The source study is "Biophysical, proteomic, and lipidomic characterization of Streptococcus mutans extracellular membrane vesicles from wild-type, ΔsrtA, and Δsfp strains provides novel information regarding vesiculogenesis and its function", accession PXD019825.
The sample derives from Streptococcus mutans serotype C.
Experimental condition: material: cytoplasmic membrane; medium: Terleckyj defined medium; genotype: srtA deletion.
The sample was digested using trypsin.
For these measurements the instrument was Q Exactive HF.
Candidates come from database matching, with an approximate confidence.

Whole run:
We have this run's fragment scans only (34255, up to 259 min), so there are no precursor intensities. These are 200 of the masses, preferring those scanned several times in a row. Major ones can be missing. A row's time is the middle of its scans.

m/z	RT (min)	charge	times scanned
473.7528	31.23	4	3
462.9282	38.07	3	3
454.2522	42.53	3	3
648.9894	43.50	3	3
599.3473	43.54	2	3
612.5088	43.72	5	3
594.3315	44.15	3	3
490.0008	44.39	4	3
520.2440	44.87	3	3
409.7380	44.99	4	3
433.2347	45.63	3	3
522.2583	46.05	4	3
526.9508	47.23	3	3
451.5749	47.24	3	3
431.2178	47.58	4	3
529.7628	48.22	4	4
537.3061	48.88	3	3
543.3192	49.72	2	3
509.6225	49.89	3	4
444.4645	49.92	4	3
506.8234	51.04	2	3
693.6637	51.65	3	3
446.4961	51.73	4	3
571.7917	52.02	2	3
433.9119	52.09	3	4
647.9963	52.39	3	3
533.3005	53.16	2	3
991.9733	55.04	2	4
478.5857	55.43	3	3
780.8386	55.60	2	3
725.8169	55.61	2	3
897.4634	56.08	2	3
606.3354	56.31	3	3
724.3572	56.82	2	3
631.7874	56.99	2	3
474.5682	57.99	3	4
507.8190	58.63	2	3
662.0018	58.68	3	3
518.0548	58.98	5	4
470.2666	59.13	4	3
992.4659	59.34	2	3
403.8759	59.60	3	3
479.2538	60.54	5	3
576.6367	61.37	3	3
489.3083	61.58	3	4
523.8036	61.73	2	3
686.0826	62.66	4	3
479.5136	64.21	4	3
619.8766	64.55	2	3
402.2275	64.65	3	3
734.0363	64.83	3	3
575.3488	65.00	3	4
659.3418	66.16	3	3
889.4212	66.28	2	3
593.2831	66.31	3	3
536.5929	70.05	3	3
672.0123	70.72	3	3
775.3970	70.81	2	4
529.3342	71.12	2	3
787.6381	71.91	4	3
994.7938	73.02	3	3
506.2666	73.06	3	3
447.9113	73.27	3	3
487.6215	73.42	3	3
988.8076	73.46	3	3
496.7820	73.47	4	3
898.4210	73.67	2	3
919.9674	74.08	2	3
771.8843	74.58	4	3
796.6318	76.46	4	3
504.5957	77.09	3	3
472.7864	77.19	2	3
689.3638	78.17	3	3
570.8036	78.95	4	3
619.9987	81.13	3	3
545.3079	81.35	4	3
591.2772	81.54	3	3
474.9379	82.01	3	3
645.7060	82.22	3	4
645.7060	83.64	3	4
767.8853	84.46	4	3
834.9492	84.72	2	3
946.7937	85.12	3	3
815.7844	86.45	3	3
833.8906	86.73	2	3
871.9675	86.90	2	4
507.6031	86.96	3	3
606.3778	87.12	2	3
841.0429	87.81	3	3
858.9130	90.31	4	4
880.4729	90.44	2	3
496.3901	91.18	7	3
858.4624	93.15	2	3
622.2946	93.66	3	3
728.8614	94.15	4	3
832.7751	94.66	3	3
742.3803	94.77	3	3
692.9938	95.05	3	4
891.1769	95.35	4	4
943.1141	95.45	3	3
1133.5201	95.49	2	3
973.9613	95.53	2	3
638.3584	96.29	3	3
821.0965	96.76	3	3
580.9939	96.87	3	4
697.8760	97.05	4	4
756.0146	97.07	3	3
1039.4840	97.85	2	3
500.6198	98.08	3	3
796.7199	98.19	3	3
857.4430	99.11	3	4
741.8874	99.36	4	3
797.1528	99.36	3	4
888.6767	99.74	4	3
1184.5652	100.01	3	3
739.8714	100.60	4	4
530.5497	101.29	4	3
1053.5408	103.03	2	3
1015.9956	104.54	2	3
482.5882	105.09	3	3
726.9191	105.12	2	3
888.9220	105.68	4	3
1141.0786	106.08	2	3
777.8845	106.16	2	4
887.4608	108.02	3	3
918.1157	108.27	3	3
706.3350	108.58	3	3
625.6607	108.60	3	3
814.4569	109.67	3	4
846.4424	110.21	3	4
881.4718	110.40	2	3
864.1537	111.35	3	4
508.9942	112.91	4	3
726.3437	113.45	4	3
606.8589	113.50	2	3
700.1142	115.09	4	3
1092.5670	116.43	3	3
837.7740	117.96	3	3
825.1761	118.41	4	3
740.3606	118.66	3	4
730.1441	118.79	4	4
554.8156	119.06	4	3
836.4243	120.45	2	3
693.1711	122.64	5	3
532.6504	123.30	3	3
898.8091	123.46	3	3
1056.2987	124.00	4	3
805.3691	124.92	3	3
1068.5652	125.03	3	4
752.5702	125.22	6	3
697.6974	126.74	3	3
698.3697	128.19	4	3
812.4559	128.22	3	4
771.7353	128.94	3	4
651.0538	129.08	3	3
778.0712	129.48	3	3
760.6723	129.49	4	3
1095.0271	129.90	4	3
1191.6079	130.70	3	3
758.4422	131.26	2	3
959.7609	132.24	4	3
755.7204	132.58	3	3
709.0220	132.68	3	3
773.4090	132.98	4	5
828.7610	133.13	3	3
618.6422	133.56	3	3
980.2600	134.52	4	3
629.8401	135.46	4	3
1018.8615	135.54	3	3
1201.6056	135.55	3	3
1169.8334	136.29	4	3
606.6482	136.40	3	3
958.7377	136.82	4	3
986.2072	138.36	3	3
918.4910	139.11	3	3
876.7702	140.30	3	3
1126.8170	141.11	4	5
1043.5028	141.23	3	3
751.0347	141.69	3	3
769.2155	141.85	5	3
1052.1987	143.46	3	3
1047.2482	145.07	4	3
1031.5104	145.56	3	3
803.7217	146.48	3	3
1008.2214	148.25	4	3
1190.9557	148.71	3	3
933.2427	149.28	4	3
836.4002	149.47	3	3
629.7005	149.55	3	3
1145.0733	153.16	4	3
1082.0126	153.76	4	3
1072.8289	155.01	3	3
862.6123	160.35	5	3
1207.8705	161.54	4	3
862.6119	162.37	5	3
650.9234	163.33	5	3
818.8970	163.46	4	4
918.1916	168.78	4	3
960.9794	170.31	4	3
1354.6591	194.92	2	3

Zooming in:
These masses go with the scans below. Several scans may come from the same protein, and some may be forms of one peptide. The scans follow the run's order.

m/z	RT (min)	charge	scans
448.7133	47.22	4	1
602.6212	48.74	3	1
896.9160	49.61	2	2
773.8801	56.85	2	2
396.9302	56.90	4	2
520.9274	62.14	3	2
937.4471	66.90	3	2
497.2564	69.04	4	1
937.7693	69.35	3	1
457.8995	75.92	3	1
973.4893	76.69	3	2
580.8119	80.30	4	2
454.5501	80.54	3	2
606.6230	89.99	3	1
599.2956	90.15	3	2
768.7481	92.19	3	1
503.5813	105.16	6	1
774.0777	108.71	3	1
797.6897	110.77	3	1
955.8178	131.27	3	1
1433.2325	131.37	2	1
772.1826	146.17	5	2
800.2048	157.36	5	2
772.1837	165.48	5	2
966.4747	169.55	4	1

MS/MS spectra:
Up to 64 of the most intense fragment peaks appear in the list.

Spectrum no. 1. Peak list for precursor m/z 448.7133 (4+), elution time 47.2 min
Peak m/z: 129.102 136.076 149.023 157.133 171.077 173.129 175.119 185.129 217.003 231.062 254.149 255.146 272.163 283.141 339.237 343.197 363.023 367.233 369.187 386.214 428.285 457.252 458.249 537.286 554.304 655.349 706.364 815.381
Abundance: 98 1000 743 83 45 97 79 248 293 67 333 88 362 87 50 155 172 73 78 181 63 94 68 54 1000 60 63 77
Top candidate: LASLAYDDQC(cam)TPANPR [secure]
Fragment assignments:
Y immonium	136.076
a2	157.133
y1	175.119
b2	185.129
internal DD	231.062
b3-H2O	254.149
y2-NH3	255.146
b3	272.163
internal PAN	283.141
internal ASLA	343.197
b4-H2O	367.233
y3-NH3	369.187
y3	386.214
y4	457.252
y5	554.304
y6	655.349
y7	815.381

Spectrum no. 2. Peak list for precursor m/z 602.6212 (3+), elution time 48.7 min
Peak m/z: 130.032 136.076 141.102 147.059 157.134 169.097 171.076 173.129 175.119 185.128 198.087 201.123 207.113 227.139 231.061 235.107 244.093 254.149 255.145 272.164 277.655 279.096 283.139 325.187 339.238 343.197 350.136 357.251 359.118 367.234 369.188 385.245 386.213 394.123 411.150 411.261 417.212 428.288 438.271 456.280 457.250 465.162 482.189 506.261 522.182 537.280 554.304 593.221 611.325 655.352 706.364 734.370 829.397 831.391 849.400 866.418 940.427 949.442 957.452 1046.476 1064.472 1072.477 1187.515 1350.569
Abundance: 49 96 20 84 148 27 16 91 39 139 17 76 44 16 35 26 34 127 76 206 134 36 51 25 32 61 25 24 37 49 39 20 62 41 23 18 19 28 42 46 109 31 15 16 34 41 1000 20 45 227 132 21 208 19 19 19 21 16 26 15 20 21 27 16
Compared with scan 1, this peptide measures about 14.02 Da heavier. Shared peaks include that scan's b2, b3, y1, y3, y4, y5 and y6. Moved by the same mass: scan 1's y7 to 829.397.
Top candidate: LASLAYDDQC(pam)TPANPR [probable]
Fragment assignments:
Y immonium	136.076
internal PA-CO	141.102
a2	157.134
internal PA	169.097
internal SL-CO	173.129
y1	175.119
b2	185.128
internal SL	201.123
internal AY-CO	207.113
internal DD	231.061
internal AY	235.107
internal DQ	244.093
b3-H2O	254.149
y2-NH3	255.145
b3	272.164
y5++	277.655
internal YD	279.096
internal PAN	283.139
internal ASLA	343.197
internal AYD	350.136
a4	357.251
internal DDQ	359.118
b4-H2O	367.234
y3-NH3	369.188
b4	385.245
y3	386.213
internal YDD	394.123
a5	428.288
b5-H2O	438.271
b5	456.280
y4	457.250
internal AYDD	465.162
internal YDDQ	522.182
y5-NH3	537.280
y5	554.304
y6	655.352
b7	734.370
y7	829.397
b8-H2O	831.391
b8	849.400
y8-NH3	940.427
y8	957.452
y9	1072.477
y10	1187.515
y11	1350.569

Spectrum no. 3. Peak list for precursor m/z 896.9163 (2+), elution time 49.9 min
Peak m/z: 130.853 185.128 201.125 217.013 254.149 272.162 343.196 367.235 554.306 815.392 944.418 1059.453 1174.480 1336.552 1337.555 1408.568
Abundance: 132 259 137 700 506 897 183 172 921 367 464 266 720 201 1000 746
Relative to scan 1, the neutral mass is about 0.99 Da heavier. Recurring here: that scan's b2, b3, y5 and y7.
Top candidate: LASLAYDDQ(deam)C(cam)TPANPR [secure]
Fragment assignments:
b2	185.128
internal SL	201.125
b3-H2O	254.149
b3	272.162
internal ASLA	343.196
b4-H2O	367.235
y5	554.306
y7	815.392
y8	944.418
y9	1059.453
y10	1174.480
b12	1336.552
y11	1337.555
y12	1408.568

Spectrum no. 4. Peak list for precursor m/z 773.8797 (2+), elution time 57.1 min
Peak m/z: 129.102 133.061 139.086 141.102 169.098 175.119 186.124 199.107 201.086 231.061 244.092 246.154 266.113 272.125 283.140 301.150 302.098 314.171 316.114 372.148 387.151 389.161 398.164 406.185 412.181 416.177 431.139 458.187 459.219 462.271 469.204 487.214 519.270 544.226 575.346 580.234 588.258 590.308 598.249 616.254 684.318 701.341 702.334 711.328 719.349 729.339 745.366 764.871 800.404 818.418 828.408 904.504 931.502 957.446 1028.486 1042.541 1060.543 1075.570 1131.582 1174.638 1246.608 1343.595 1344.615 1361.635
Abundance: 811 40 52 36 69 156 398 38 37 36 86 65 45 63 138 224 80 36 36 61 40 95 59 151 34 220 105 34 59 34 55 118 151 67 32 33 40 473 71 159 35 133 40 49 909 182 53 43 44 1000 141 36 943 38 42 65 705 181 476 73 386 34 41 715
Top candidate: GKDDAELVEALC(cam)AR [secure]
Fragment assignments:
b2-NH3	169.098
y1	175.119
b2	186.124
internal AE	201.086
internal DD	231.061
y2	246.154
b3-H2O	283.140
b3	301.150
internal DDA	302.098
internal AEL	314.171
internal DAE	316.114
y3-NH3	389.161
b4-H2O	398.164
y3	406.185
b4	416.177
internal DDAE	431.139
a5	459.219
b5-H2O	469.204
b5	487.214
y4	519.270
a6	588.258
y5	590.308
b6-H2O	598.249
b6	616.254
y6-H2O	701.341
b7-H2O	711.328
y6	719.349
b7	729.339
y13++	745.366
precursor-H2O++	764.871
y7-H2O	800.404
y7	818.418
b8	828.408
y8	931.502
b9	957.446
b10	1028.486
y9-H2O	1042.541
y9	1060.543
y10	1131.582
y11	1246.608
y12-NH3	1344.615
y12	1361.635

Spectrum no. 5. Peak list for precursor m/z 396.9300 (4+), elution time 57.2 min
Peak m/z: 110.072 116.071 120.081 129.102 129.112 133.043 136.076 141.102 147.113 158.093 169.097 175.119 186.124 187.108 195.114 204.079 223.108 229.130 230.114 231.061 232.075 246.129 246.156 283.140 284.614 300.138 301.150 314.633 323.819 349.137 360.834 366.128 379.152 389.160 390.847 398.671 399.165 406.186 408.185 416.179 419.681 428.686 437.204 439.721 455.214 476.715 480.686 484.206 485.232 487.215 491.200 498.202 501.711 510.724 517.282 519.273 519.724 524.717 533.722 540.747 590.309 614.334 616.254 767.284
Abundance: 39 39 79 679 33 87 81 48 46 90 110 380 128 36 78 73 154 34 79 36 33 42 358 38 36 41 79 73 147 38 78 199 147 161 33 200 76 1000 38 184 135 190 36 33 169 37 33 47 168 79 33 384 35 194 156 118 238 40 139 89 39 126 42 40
Compared with scan 4, the neutral mass is about 37.95 Da heavier. Recurring here: that scan's b4, b5, b6, y1, y2, y3, y4 and y5.
Top candidate: GKDDAELVEALC(cam)AR with a calcium ion in place of two protons (+37.947 Da); the site is not settled [probable]
Fragment assignments:
R immonium	129.112
C(cam) immonium	133.043
y1-NH3	158.093
b2-NH3	169.097
y1	175.119
b2	186.124
internal C(cam)A-CO	204.079
y2-NH3	229.130
internal DD	231.061
internal C(cam)A	232.075
y2	246.156
b3-H2O	283.140
b3	301.150
y6++	379.152
y3-NH3	389.160
y3	406.186
b4	416.179
y7-H2O++	419.681
y7++	428.686
y8-NH3++	476.715
y8++	485.232
b5	487.215
b9++	498.202
y4	519.273
b10-H2O++	524.717
b10++	533.722
y9-H2O++	540.747
y5	590.309
b6	616.254

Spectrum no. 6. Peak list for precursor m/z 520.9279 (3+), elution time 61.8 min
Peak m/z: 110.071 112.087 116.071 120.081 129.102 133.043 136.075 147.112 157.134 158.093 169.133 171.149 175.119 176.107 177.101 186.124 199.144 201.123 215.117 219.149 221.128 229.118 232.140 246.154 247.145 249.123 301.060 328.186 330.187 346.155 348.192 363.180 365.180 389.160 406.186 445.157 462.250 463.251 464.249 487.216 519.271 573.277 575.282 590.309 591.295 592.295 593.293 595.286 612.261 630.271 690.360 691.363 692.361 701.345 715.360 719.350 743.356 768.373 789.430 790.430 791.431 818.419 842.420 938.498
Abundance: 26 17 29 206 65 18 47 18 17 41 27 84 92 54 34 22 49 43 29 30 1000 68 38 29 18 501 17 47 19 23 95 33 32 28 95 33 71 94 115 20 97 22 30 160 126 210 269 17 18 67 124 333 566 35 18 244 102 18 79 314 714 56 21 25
Compared with scan 4, this peptide measures about 14.02 Da heavier. Recurring here: that scan's b5, y1, y2, y3, y4, y5, y6 and y7. Shifted by that mass: scan 4's b6 to 630.271, b7 to 743.356, b8 to 842.420.
Top candidate: GKDDAE(me)LVEALC(cam)AR [probable]
Fragment assignments:
R-NH3 immonium	112.087
C(cam) immonium	133.043
y1-NH3	158.093
y1	175.119
b2	186.124
y2	246.154
b7-H2O++	363.180
y3-NH3	389.160
y3	406.186
b5	487.216
y4	519.271
y5-NH3	573.277
y5	590.309
b6-H2O	612.261
b6	630.271
y6-H2O	701.345
a7	715.360
y6	719.350
b7	743.356
y7	818.419
b8	842.420

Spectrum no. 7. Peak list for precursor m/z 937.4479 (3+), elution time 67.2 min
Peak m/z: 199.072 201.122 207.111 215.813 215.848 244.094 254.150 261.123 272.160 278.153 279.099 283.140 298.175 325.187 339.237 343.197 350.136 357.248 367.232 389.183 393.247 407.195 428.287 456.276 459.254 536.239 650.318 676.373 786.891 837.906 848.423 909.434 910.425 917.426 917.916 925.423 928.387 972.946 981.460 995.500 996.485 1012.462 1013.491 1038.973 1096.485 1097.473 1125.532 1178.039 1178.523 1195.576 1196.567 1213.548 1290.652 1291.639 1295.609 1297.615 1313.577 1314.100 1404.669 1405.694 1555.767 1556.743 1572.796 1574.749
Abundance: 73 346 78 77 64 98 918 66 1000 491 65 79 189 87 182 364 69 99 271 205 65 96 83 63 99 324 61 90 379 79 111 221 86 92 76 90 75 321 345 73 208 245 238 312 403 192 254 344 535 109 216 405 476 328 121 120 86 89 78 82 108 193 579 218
Top candidate: LASLAYDDQC(cam)TPANPRQPYIEEMK [probable]
Fragment assignments:
internal SL	201.122
internal DQ	244.094
b3-H2O	254.150
y2-NH3	261.123
b3	272.160
y2	278.153
internal YD	279.099
internal PAN	283.140
internal ASLA	343.197
internal AYD	350.136
b4-H2O	367.232
y3-H2O	389.183
y3	407.195
a5	428.287
b5	456.276
y4	536.239
y13++	786.891
y7	909.434
y15++	917.426
y16-NH3++	972.946
y16++	981.460
y17++	1038.973
y18++	1096.485
y19++	1178.039
y20++	1213.548
y10	1290.652
y22++	1313.577
y11	1404.669
y13-NH3	1555.767
y13	1572.796

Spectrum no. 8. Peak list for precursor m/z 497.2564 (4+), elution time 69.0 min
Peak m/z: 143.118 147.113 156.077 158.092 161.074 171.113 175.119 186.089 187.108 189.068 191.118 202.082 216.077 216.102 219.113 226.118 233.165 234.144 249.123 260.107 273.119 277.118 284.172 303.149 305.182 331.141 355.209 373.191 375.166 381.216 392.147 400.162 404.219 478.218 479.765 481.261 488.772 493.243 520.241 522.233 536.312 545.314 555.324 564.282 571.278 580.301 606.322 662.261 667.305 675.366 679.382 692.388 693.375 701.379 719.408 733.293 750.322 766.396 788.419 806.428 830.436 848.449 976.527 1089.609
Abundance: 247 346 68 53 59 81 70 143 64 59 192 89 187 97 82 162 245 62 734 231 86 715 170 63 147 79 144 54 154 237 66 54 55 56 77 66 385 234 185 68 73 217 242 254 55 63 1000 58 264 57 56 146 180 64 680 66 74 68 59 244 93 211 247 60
Top candidate: AGMAFSNAFLGINHSLAHK [secure]
Fragment assignments:
y1	147.113
b3	260.107
internal SNA	273.119
y2	284.172
a4	303.149
b4	331.141
y3	355.209
b5	478.218
y9-H2O++	479.765
y9++	488.772
y10-H2O++	536.312
y10++	545.314
y5	555.324
b7-NH3	662.261
y6-NH3	675.366
y6	692.388
b8-NH3	733.293
b8	750.322
y7-H2O	788.419
y7	806.428
y9	976.527
y10	1089.609

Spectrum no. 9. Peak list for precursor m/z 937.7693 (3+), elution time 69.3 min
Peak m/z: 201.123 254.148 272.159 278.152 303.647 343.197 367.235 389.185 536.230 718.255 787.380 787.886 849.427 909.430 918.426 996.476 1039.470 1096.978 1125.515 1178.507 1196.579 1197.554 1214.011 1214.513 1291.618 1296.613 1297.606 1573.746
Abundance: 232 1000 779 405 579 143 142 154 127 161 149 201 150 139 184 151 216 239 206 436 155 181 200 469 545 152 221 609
Compared with scan 7, the neutral mass is about 0.96 Da heavier. Shared peaks include scan 7's b3, y2, y4 and y7. Shifted by that mass, divided by the ion's charge: scan 7's y10 to 1291.618, y13 to 1573.746, y13++ to 787.380, y17++ to 1039.470, y18++ to 1096.978.
Top candidate: LASLAYDDQC(cam)TPANPRQ(deam)PYIEEMK [probable]
Fragment assignments:
internal SL	201.123
b3-H2O	254.148
b3	272.159
y2	278.152
internal ASLA	343.197
b4-H2O	367.235
y3-H2O	389.185
y4	536.230
y13++	787.380
y13++ isotope	787.886
y7	909.430
y17++	1039.470
y18++	1096.978
y19++	1178.507
y20++	1214.011
y20++ isotope	1214.513
y10	1291.618
y13	1573.746

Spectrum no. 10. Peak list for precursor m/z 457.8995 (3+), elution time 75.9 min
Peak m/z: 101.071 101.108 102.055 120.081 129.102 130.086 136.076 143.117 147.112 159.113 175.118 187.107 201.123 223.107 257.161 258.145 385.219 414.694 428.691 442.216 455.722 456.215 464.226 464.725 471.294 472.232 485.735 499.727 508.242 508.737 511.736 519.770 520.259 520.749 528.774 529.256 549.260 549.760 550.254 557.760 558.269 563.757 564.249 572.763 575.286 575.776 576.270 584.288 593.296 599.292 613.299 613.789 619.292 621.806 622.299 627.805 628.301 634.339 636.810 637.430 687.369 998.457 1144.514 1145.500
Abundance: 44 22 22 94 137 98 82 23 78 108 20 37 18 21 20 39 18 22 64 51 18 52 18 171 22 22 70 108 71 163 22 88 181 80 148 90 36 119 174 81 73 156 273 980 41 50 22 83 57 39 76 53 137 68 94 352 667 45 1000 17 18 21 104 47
Top candidate: VSELFLELQQK plus a calcium ion in place of two protons (+37.947 Da), site not determined [probable]
Fragment assignments:
Q immonium	101.071
K immonium	101.108
E immonium	102.055
F immonium	120.081
y1-H2O	129.102
y1-NH3	130.086
y1	147.112
a2	159.113
b2	187.107
y2-H2O	257.161
y2-NH3	258.145
y3-H2O	385.219
y7++	472.232
y8-H2O++	519.770
y8-NH3++	520.259
y8++	528.774
y9-H2O++	584.288
y9++	593.296
y10-H2O++	627.805
y10-NH3++	628.301
y10++	636.810

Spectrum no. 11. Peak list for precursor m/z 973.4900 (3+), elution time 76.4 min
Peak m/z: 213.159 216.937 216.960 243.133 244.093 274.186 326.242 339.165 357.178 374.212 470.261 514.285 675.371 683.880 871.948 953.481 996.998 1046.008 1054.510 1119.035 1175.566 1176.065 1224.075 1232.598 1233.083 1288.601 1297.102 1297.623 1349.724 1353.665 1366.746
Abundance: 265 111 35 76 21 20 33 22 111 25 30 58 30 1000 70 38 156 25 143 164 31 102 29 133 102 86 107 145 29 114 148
Top candidate: LVIENLEDSYNFDPKNPTLRGEQAR [secure]
Fragment assignments:
b2	213.159
internal IE	243.133
internal EN	244.093
b3	326.242
internal IEN-H2O	339.165
internal IEN	357.178
y3	374.212
internal IENL	470.261
y9++	514.285
y12-NH3++	675.371
y12++	683.880
y15++	871.948
y16++	953.481
y17++	996.998
y18-NH3++	1046.008
y18++	1054.510
y19++	1119.035
y20++	1175.566
y21-NH3++	1224.075
y21++	1232.598
y22-NH3++	1288.601
y22++	1297.102
y12-NH3	1349.724
y23++	1353.665
y12	1366.746

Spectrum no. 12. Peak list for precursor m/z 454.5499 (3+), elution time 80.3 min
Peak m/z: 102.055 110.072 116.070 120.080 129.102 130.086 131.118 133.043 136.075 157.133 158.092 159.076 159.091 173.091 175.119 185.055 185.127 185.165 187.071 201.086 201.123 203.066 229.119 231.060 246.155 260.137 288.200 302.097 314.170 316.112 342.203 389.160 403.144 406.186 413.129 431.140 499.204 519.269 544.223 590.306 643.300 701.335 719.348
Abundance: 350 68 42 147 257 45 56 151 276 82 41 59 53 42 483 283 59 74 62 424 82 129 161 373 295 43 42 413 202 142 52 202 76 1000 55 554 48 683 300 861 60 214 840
Compared with scan 4, this peptide measures about 185.12 Da lighter. Recurring here: scan 4's y1, y2, y3, y4, y5 and y6. Shifted by that mass: that scan's b4 to 231.060 (b2 here), b5 to 302.097 (b3 here), b6 to 431.140 (b4 here), b7 to 544.223 (b5 here).
Top candidate: DDAELVEALC(cam)AR [secure]
Fragment assignments:
E immonium	102.055
C(cam) immonium	133.043
internal AL-CO	157.133
y1-NH3	158.092
internal DA-CO	159.076
internal AE-CO	173.091
y1	175.119
internal AL	185.127
internal DA	187.071
internal AE	201.086
internal VE-CO	201.123
a2	203.066
internal VE	229.119
b2	231.060
y2	246.155
y4++	260.137
b3	302.097
internal AEL	314.170
internal DAE	316.112
internal ELV	342.203
y3-NH3	389.160
a4	403.144
y3	406.186
b4-H2O	413.129
b4	431.140
y4	519.269
b5	544.223
y5	590.306
y6-H2O	701.335
y6	719.348

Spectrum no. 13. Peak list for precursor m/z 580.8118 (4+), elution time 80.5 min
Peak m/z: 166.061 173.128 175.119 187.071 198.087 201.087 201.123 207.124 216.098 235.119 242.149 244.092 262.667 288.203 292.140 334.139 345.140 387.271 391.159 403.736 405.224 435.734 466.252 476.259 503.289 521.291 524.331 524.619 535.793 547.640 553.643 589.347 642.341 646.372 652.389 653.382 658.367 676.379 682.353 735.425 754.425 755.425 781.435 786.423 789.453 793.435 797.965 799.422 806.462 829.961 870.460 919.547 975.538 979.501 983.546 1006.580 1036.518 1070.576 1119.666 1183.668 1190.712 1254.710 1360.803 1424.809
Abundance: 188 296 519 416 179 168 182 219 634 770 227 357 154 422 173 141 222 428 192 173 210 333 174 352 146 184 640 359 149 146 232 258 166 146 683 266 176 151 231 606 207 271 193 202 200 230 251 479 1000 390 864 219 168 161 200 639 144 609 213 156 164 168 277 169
Top candidate: TGGEFGLPHGLAISIAM(ox)QHVIR [secure]
Fragment assignments:
internal IS-CO	173.128
y1	175.119
internal GE	187.071
b3-H2O	198.087
internal IS	201.123
internal PH-CO	207.124
b3	216.098
internal PH	235.119
internal GLA	242.149
internal GGE	244.092
y4++	262.667
y2	288.203
internal PHG	292.140
internal GEF	334.139
b4	345.140
y3	387.271
internal GGEF	391.159
y7-CH4SO++	403.736
internal GLPH	405.224
y7++	435.734
internal PHGLA	476.259
y14+++	521.291
y4	524.331
y9++	535.793
y15+++	553.643
internal PHGLAI	589.347
y5	652.389
y6-CH4SO	735.425
y14++	781.435
y15-CH4SO++	797.965
y6	799.422
y7-CH4SO	806.462
y15++	829.961
y7	870.460
y8-CH4SO	919.547
y8	983.546
y9-CH4SO	1006.580
y9	1070.576
y10-CH4SO	1119.666
y10	1183.668
y13-CH4SO	1360.803
y13	1424.809

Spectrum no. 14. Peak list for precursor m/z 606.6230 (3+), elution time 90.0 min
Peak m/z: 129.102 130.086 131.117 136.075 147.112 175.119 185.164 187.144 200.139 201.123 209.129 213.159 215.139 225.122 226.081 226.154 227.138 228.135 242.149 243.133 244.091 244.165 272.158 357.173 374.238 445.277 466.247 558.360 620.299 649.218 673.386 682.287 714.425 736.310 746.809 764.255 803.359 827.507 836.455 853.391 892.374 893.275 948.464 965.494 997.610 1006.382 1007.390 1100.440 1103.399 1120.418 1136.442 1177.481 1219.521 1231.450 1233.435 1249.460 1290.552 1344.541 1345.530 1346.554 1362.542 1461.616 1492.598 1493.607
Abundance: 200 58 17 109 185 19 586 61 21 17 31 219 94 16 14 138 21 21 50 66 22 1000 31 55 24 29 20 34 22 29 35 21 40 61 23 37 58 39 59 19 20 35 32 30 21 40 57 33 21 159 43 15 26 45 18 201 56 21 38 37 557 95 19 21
Compared with scan 11, this peptide measures about 1100.60 Da lighter. Shared peaks include that scan's b2. Moved by the same mass, divided by the ion's charge: scan 11's y21++ to 682.287 (y11++ here), y22++ to 746.809 (y12++ here), y23++ to 803.359 (y13++ here).
Top candidate: LVIENLEDSYNFDPK + a sodium ion in place of a proton (+21.982 Da) (site open) [probable]
Fragment assignments:
y1-H2O	129.102
y1-NH3	130.086
Y immonium	136.075
y1	147.112
a2	185.164
internal NL-CO	200.139
b2	213.159
internal IE-CO	215.139
internal IE-H2O	225.122
internal EN-H2O	226.081
y2-H2O	226.154
y2-NH3	227.138
internal NL	228.135
internal IE	243.133
internal EN	244.091
y2	244.165
internal IEN	357.173
y5	620.299
y11++	682.287
y12++	746.809
y13++	803.359
b8	948.464
y8	1007.390
y9	1136.442
y11-NH3	1346.554
y12	1492.598
y12 isotope	1493.607

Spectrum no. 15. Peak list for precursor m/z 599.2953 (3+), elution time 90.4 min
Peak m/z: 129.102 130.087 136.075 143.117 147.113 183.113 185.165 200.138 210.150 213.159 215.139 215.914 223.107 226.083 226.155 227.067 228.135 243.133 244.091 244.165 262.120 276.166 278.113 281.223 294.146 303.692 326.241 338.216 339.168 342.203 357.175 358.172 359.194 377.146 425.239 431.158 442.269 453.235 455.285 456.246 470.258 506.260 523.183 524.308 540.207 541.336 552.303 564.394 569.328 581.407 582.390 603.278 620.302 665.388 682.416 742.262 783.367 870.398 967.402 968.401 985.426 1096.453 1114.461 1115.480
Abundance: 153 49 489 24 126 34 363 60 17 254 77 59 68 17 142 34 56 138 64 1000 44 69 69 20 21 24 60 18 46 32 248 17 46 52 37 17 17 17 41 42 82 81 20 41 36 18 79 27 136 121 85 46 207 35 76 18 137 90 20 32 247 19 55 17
Relative to scan 14, the neutral mass is about 21.98 Da lighter. Recurring here: that scan's b2, y1, y2 and y5. Shifted by that mass: that scan's y8 to 985.426, y9 to 1114.461.
Top candidate: LVIENLEDSYNFDPK [secure]
Fragment assignments:
y1-H2O	129.102
y1-NH3	130.087
Y immonium	136.075
y1	147.113
a2	185.165
internal NL-CO	200.138
b2	213.159
internal IE-CO	215.139
internal EN-H2O	226.083
y2-H2O	226.155
internal NL	228.135
internal IE	243.133
internal EN	244.091
y2	244.165
internal NF	262.120
internal YN	278.113
b3	326.241
internal IEN-H2O	339.168
internal VIE	342.203
internal IEN	357.175
y3	359.194
internal NFD	377.146
b4	455.285
internal VIEN	456.246
internal IENL	470.258
y4	506.260
internal YNFD	540.207
a5	541.336
b5-NH3	552.303
b5	569.328
y5-NH3	603.278
y5	620.302
b6-NH3	665.388
b6	682.416
y6	783.367
y7	870.398
y8-NH3	968.401
y8	985.426
y9-H2O	1096.453
y9	1114.461

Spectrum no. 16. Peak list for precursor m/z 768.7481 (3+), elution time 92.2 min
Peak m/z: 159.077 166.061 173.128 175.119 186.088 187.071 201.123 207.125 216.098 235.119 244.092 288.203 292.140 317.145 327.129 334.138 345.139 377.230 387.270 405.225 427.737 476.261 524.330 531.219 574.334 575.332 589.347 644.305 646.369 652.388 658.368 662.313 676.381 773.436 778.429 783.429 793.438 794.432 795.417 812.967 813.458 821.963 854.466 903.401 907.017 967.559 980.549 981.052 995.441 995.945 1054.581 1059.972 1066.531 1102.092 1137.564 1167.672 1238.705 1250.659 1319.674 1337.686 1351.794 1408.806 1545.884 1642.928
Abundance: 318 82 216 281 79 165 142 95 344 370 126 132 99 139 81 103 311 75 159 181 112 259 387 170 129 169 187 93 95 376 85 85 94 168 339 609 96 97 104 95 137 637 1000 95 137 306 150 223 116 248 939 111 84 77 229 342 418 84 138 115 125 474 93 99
Against scan 13, this peptide measures about 16.00 Da lighter. Shared peaks include scan 13's b3, b4, y1, y2, y3, y4 and y5. Moved by the same mass, divided by the ion's charge: scan 13's y6 to 783.429, y7 to 854.466, y7++ to 427.737, y9 to 1054.581, y10 to 1167.672.
Top candidate: TGGEFGLPHGLAISIAMQHVIR [secure]
Fragment assignments:
b2	159.077
internal IS-CO	173.128
y1	175.119
internal GE	187.071
internal IS	201.123
internal PH-CO	207.125
b3	216.098
internal PH	235.119
internal GGE	244.092
y2	288.203
internal PHG	292.140
a4	317.145
b4-H2O	327.129
internal GEF	334.138
b4	345.139
y3	387.270
internal GLPH	405.225
y7++	427.737
internal PHGLA	476.261
y4	524.330
b6-H2O	531.219
y10-H2O++	575.332
internal PHGLAI	589.347
b7-H2O	644.305
y5	652.388
b7	662.313
y14++	773.436
y6	783.429
y15++	821.963
y7	854.466
y17++	907.017
y18++	980.549
y18++ isotope	981.052
y9	1054.581
b11	1066.531
y21++	1102.092
b12	1137.564
y10	1167.672
y11	1238.705
b13	1250.659
b14-H2O	1319.674
b14	1337.686
y12	1351.794
y13	1408.806
y15	1642.928

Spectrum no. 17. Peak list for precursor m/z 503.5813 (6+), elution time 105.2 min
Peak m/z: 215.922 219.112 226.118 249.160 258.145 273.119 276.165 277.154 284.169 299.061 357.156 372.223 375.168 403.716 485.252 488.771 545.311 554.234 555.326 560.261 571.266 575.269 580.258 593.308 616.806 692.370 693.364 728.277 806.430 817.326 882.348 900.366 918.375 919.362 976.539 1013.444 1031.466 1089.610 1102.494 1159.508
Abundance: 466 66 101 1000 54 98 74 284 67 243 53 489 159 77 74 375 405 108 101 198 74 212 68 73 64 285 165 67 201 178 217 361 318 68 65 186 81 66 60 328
Compared with scan 8, this peptide measures about 1030.45 Da heavier. The peaks in common include scan 8's y2, y5, y7, y9, y9++, y10 and y10++.
Top candidate: ENMHYAATLAGMAFSNAFLGINHSLAHK [probable]
Fragment assignments:
internal AF	219.112
internal SNA	273.119
y2	284.169
y7++	403.716
y9++	488.771
y10++	545.311
y5	555.326
b11-H2O++	571.266
b11++	580.258
y6	692.370
b6-H2O	728.277
y7	806.430
b7	817.326
b8-H2O	900.366
b8	918.375
y9	976.539
b9-H2O	1013.444
b9	1031.466
y10	1089.610
b10	1102.494
b11	1159.508

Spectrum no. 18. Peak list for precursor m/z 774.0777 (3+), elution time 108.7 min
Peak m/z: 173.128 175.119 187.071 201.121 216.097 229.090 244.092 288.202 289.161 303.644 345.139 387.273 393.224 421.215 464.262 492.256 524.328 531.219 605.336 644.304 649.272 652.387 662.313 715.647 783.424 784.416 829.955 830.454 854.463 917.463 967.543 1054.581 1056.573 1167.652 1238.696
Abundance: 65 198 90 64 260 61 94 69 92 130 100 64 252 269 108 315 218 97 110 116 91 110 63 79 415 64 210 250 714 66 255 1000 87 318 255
Same neutral mass as scan 13, in a different charge state, but 28 min later. A modification may sit on another residue here, which would move the fragments between the two sites. The peaks in common include that scan's b3, b4, y1, y2, y3, y4, y5 and y15++.
Top candidate: TGGEFGLPH(ox)GLAISIAMQHVIR [favoured] / TGGEFGLP(ox)HGLAISIAMQHVIR [outside chance]
Fragment assignments under the best match:
internal IS-CO	173.128
y1	175.119
internal GE	187.071
internal IS	201.121
b3	216.097
internal GGE	244.092
y2	288.202
b4	345.139
y3	387.273
internal GLPH(ox)	421.215
internal PH(ox)GLA	492.256
y4	524.328
b6-H2O	531.219
internal PH(ox)GLAI	605.336
b7-H2O	644.304
y5	652.387
b7	662.313
y6	783.424
y15++	829.955
y15++ isotope	830.454
y7	854.463
y8	967.543
y9	1054.581
y10	1167.652
y11	1238.696

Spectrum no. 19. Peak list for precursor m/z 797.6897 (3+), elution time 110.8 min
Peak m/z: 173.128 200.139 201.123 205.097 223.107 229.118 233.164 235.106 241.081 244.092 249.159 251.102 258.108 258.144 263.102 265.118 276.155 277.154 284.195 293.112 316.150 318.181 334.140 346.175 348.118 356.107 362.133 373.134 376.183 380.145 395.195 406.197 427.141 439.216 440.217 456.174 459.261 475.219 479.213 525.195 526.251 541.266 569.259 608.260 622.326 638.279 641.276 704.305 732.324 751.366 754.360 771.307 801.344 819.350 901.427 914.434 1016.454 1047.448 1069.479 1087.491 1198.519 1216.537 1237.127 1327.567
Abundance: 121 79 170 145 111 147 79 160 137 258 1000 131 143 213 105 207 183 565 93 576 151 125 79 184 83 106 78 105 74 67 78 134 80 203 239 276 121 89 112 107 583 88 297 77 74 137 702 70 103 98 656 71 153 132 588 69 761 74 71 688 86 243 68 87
Top candidate: YIYEYSLDQEADFLDSYEK [secure]
Fragment assignments:
internal SL-CO	173.128
internal SL	201.123
internal YS-CO	223.107
internal LD	229.118
internal DF-CO	235.106
internal DQ	244.092
a2	249.159
internal YS	251.102
internal QE	258.108
y2-H2O	258.144
internal DF	263.102
internal YE-CO	265.118
y2	276.155
b2	277.154
internal YE	293.112
internal SLD	316.150
internal ADF	334.140
internal EYS-H2O	362.133
internal DQE	373.134
internal DFL	376.183
internal EYS	380.145
internal IYE	406.197
y3	439.216
b3	440.217
internal YEY	456.174
internal YSLD	479.213
y4	526.251
a4	541.266
b4	569.259
y5	641.276
b5	732.324
y6	754.360
b6-H2O	801.344
b6	819.350
y7	901.427
b7-H2O	914.434
y8	1016.454
y9-H2O	1069.479
y9	1087.491
y10-H2O	1198.519
y10	1216.537
y11-NH3	1327.567

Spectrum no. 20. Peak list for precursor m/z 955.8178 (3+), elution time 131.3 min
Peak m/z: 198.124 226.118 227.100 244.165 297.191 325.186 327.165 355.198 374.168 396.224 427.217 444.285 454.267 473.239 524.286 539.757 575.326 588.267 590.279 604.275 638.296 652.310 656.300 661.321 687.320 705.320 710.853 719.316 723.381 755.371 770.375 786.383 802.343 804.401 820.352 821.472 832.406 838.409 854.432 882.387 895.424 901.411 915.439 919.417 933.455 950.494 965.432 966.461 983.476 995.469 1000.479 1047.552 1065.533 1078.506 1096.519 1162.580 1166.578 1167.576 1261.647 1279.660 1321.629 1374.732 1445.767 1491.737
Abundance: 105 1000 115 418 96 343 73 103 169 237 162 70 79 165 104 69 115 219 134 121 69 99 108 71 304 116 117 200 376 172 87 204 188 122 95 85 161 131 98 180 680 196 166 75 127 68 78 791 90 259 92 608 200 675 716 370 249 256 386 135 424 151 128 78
Top candidate: YPLTDYELTPQVAIVDPEFVMTVPK [probable]
Fragment assignments:
y2	244.165
internal PQV	325.186
internal TPQ	327.165
internal PEF	374.168
internal PQVA	396.224
internal PLTD	427.217
y4	444.285
internal PEFV	473.239
y5	575.326
b5	590.279
internal PEFVM	604.275
y13++	723.381
b7	882.387
y8	950.494
b8	995.469
y9	1047.552
b9-H2O	1078.506
b9	1096.519
y10	1162.580
y11	1261.647
b11	1321.629
y12	1374.732
y13	1445.767
b13	1491.737

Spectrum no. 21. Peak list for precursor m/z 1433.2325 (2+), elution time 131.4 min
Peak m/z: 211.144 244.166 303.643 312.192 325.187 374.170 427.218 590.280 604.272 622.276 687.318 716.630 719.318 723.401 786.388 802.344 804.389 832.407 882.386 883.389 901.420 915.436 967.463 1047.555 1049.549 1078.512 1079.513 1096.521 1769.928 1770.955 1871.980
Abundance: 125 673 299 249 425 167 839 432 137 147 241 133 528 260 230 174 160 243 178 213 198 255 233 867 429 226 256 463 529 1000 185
Same neutral mass as scan 20, in a different charge state and at about the same time. The peaks in common include scan 20's b5, b7, b9, y2 and y9.
Top candidate: YPLTDYELTPQVAIVDPEFVMTVPK [probable]
Fragment assignments:
y2	244.166
internal PLT	312.192
internal PQV	325.187
internal PEF	374.170
internal PLTD	427.218
b5	590.280
y13++	723.401
b7	882.386
y9	1047.555
b9-H2O	1078.512
b9-H2O isotope	1079.513
b9	1096.521
y16	1769.928

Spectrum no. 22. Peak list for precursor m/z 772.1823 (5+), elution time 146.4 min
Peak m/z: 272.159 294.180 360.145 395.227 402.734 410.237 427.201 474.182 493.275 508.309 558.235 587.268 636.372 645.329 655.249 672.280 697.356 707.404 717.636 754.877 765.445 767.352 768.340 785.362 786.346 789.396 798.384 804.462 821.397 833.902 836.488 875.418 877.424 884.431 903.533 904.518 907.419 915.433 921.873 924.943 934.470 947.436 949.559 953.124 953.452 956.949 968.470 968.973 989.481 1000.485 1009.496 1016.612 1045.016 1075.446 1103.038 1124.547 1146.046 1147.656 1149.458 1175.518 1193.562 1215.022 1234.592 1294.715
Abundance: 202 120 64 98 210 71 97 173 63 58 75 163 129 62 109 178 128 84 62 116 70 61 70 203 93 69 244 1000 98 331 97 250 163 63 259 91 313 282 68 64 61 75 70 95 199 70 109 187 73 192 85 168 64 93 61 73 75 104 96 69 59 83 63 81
Top candidate: TVALSGLDTLSHALESYVSVM(ox)ASDFTRPWSMEAIR [probable]
Fragment assignments:
b3	272.159
y11++	697.356
y12++	754.877
y13++	798.384
y14++	833.902
y7-NH3	875.418
y15++	907.419
y16++	956.949
y8	989.481

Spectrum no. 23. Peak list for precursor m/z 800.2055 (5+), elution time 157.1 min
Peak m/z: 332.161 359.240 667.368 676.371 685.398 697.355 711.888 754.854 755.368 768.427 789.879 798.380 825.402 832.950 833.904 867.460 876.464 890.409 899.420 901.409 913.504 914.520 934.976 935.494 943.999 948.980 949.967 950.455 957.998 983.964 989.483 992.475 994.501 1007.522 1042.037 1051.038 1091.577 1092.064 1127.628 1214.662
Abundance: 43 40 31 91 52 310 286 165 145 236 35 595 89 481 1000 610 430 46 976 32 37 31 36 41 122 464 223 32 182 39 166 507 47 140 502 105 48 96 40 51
Against scan 22, the neutral mass is about 140.12 Da heavier. Recurring here: that scan's y8, y11++, y13++ and y14++.
Top candidate: RTVALSGLDTLSHALESYVSVMASDFTRPWSMEAIR [secure]
Fragment assignments:
y3	359.240
b13-H2O++	667.368
b13++	676.371
b7	685.398
y11++	697.355
b14++	711.888
b15++	768.427
y13-NH3++	789.879
y13++	798.380
y14-NH3++	825.402
b16++	832.950
y14++	833.904
b17-H2O++	867.460
b17++	876.464
y15-H2O++	890.409
y15++	899.420
b9	913.504
b18-H2O++	948.980
b18++	957.998
y17-NH3++	983.964
y8	989.483
y17++	992.475
b19++	1007.522
b20-H2O++	1042.037
b20++	1051.038
b21-H2O++	1091.577
b21-NH3++	1092.064
b11	1127.628
b12	1214.662

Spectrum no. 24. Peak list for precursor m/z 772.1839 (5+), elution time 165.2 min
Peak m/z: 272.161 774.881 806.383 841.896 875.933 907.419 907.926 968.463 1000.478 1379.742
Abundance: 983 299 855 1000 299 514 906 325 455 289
Top candidate: TVALSGLDTLSHALESYVSVMASDFTRPWSM(ox)EAIR [uncertain]
Fragment assignments:
b3	272.161
y13++	806.383
y14++	841.896
y15++	907.419
y15++ isotope	907.926
y17++	1000.478
b14	1379.742

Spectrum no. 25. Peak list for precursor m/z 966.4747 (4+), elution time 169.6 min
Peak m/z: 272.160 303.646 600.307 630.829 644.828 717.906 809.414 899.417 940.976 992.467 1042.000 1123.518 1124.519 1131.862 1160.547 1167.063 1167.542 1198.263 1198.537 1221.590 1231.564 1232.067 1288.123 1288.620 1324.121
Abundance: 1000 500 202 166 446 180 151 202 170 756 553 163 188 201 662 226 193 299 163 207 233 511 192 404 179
Top candidate: TVALSGLDTLSHALESYVSVMASDFTRPWSMEAIR and a sodium ion in place of a proton (+21.982 Da), position not fixed by the fragments [uncertain]
Fragment assignments:
b3	272.160
b12-H2O++	600.307
b13++	644.828
b16++	809.414
y15++	899.417
y17++	992.467
y18++	1042.000
y20++	1167.063
y33+++	1221.590
y21++	1231.564
y21++ isotope	1232.067
y22++	1288.123
y22++ isotope	1288.620

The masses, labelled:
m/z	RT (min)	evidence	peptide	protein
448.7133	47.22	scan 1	LASLAYDDQC(cam)TPANPR	adhE
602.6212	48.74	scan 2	LASLAYDDQC(pam)TPANPR	adhE
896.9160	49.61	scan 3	LASLAYDDQ(deam)C(cam)TPANPR	adhE
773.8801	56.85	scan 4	GKDDAELVEALC(cam)AR	adhE
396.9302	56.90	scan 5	GKDDAELVEALC(cam)AR with a calcium ion in place of two protons (+37.947 Da) (unlocalised)	adhE
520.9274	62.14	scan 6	GKDDAE(me)LVEALC(cam)AR	adhE
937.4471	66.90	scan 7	LASLAYDDQC(cam)TPANPRQPYIEEMK	adhE
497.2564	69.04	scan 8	AGMAFSNAFLGINHSLAHK	adhE
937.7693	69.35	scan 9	LASLAYDDQC(cam)TPANPRQ(deam)PYIEEMK	adhE
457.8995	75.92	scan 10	VSELFLELQQK with a calcium ion in place of two protons (+37.947 Da); the site is not settled	adhE
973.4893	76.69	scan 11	LVIENLEDSYNFDPKNPTLRGEQAR	adhE
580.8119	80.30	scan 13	TGGEFGLPHGLAISIAM(ox)QHVIR	adhE
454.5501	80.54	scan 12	DDAELVEALC(cam)AR	adhE
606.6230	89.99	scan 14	LVIENLEDSYNFDPK with a sodium ion in place of a proton (+21.982 Da); the site is not settled	adhE
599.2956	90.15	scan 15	LVIENLEDSYNFDPK	adhE
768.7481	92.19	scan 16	TGGEFGLPHGLAISIAMQHVIR	adhE
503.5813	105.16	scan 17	ENMHYAATLAGMAFSNAFLGINHSLAHK	adhE
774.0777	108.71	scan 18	TGGEFGLPH(ox)GLAISIAMQHVIR (site uncertain)	adhE
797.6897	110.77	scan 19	YIYEYSLDQEADFLDSYEK	adhE
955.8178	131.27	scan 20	YPLTDYELTPQVAIVDPEFVMTVPK	adhE
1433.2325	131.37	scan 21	YPLTDYELTPQVAIVDPEFVMTVPK	adhE
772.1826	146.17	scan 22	TVALSGLDTLSHALESYVSVM(ox)ASDFTRPWSMEAIR	adhE
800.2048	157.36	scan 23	RTVALSGLDTLSHALESYVSVMASDFTRPWSMEAIR	adhE
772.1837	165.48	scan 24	TVALSGLDTLSHALESYVSVMASDFTRPWSM(ox)EAIR (uncertain)	adhE, if the peptide is right
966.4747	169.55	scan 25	TVALSGLDTLSHALESYVSVMASDFTRPWSMEAIR + a sodium ion in place of a proton (+21.982 Da) (site open) (only a guess)	adhE, if the peptide is right

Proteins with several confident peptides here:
- Scans 1, 2, 3, 4, 5, 6, 7, 8, 9, 10, 11, 12, 13, 14, 15, 16, 17, 18, 19, 20, 21, 22 and 23: 14 peptides of Aldehyde-alcohol dehydrogenase (adhE, A0AAX1K2M4). These scans cover residues 568-597, 644-779, 815-828 and 859-882 of its 889 residues. Scans 24 and 25 may belong here too.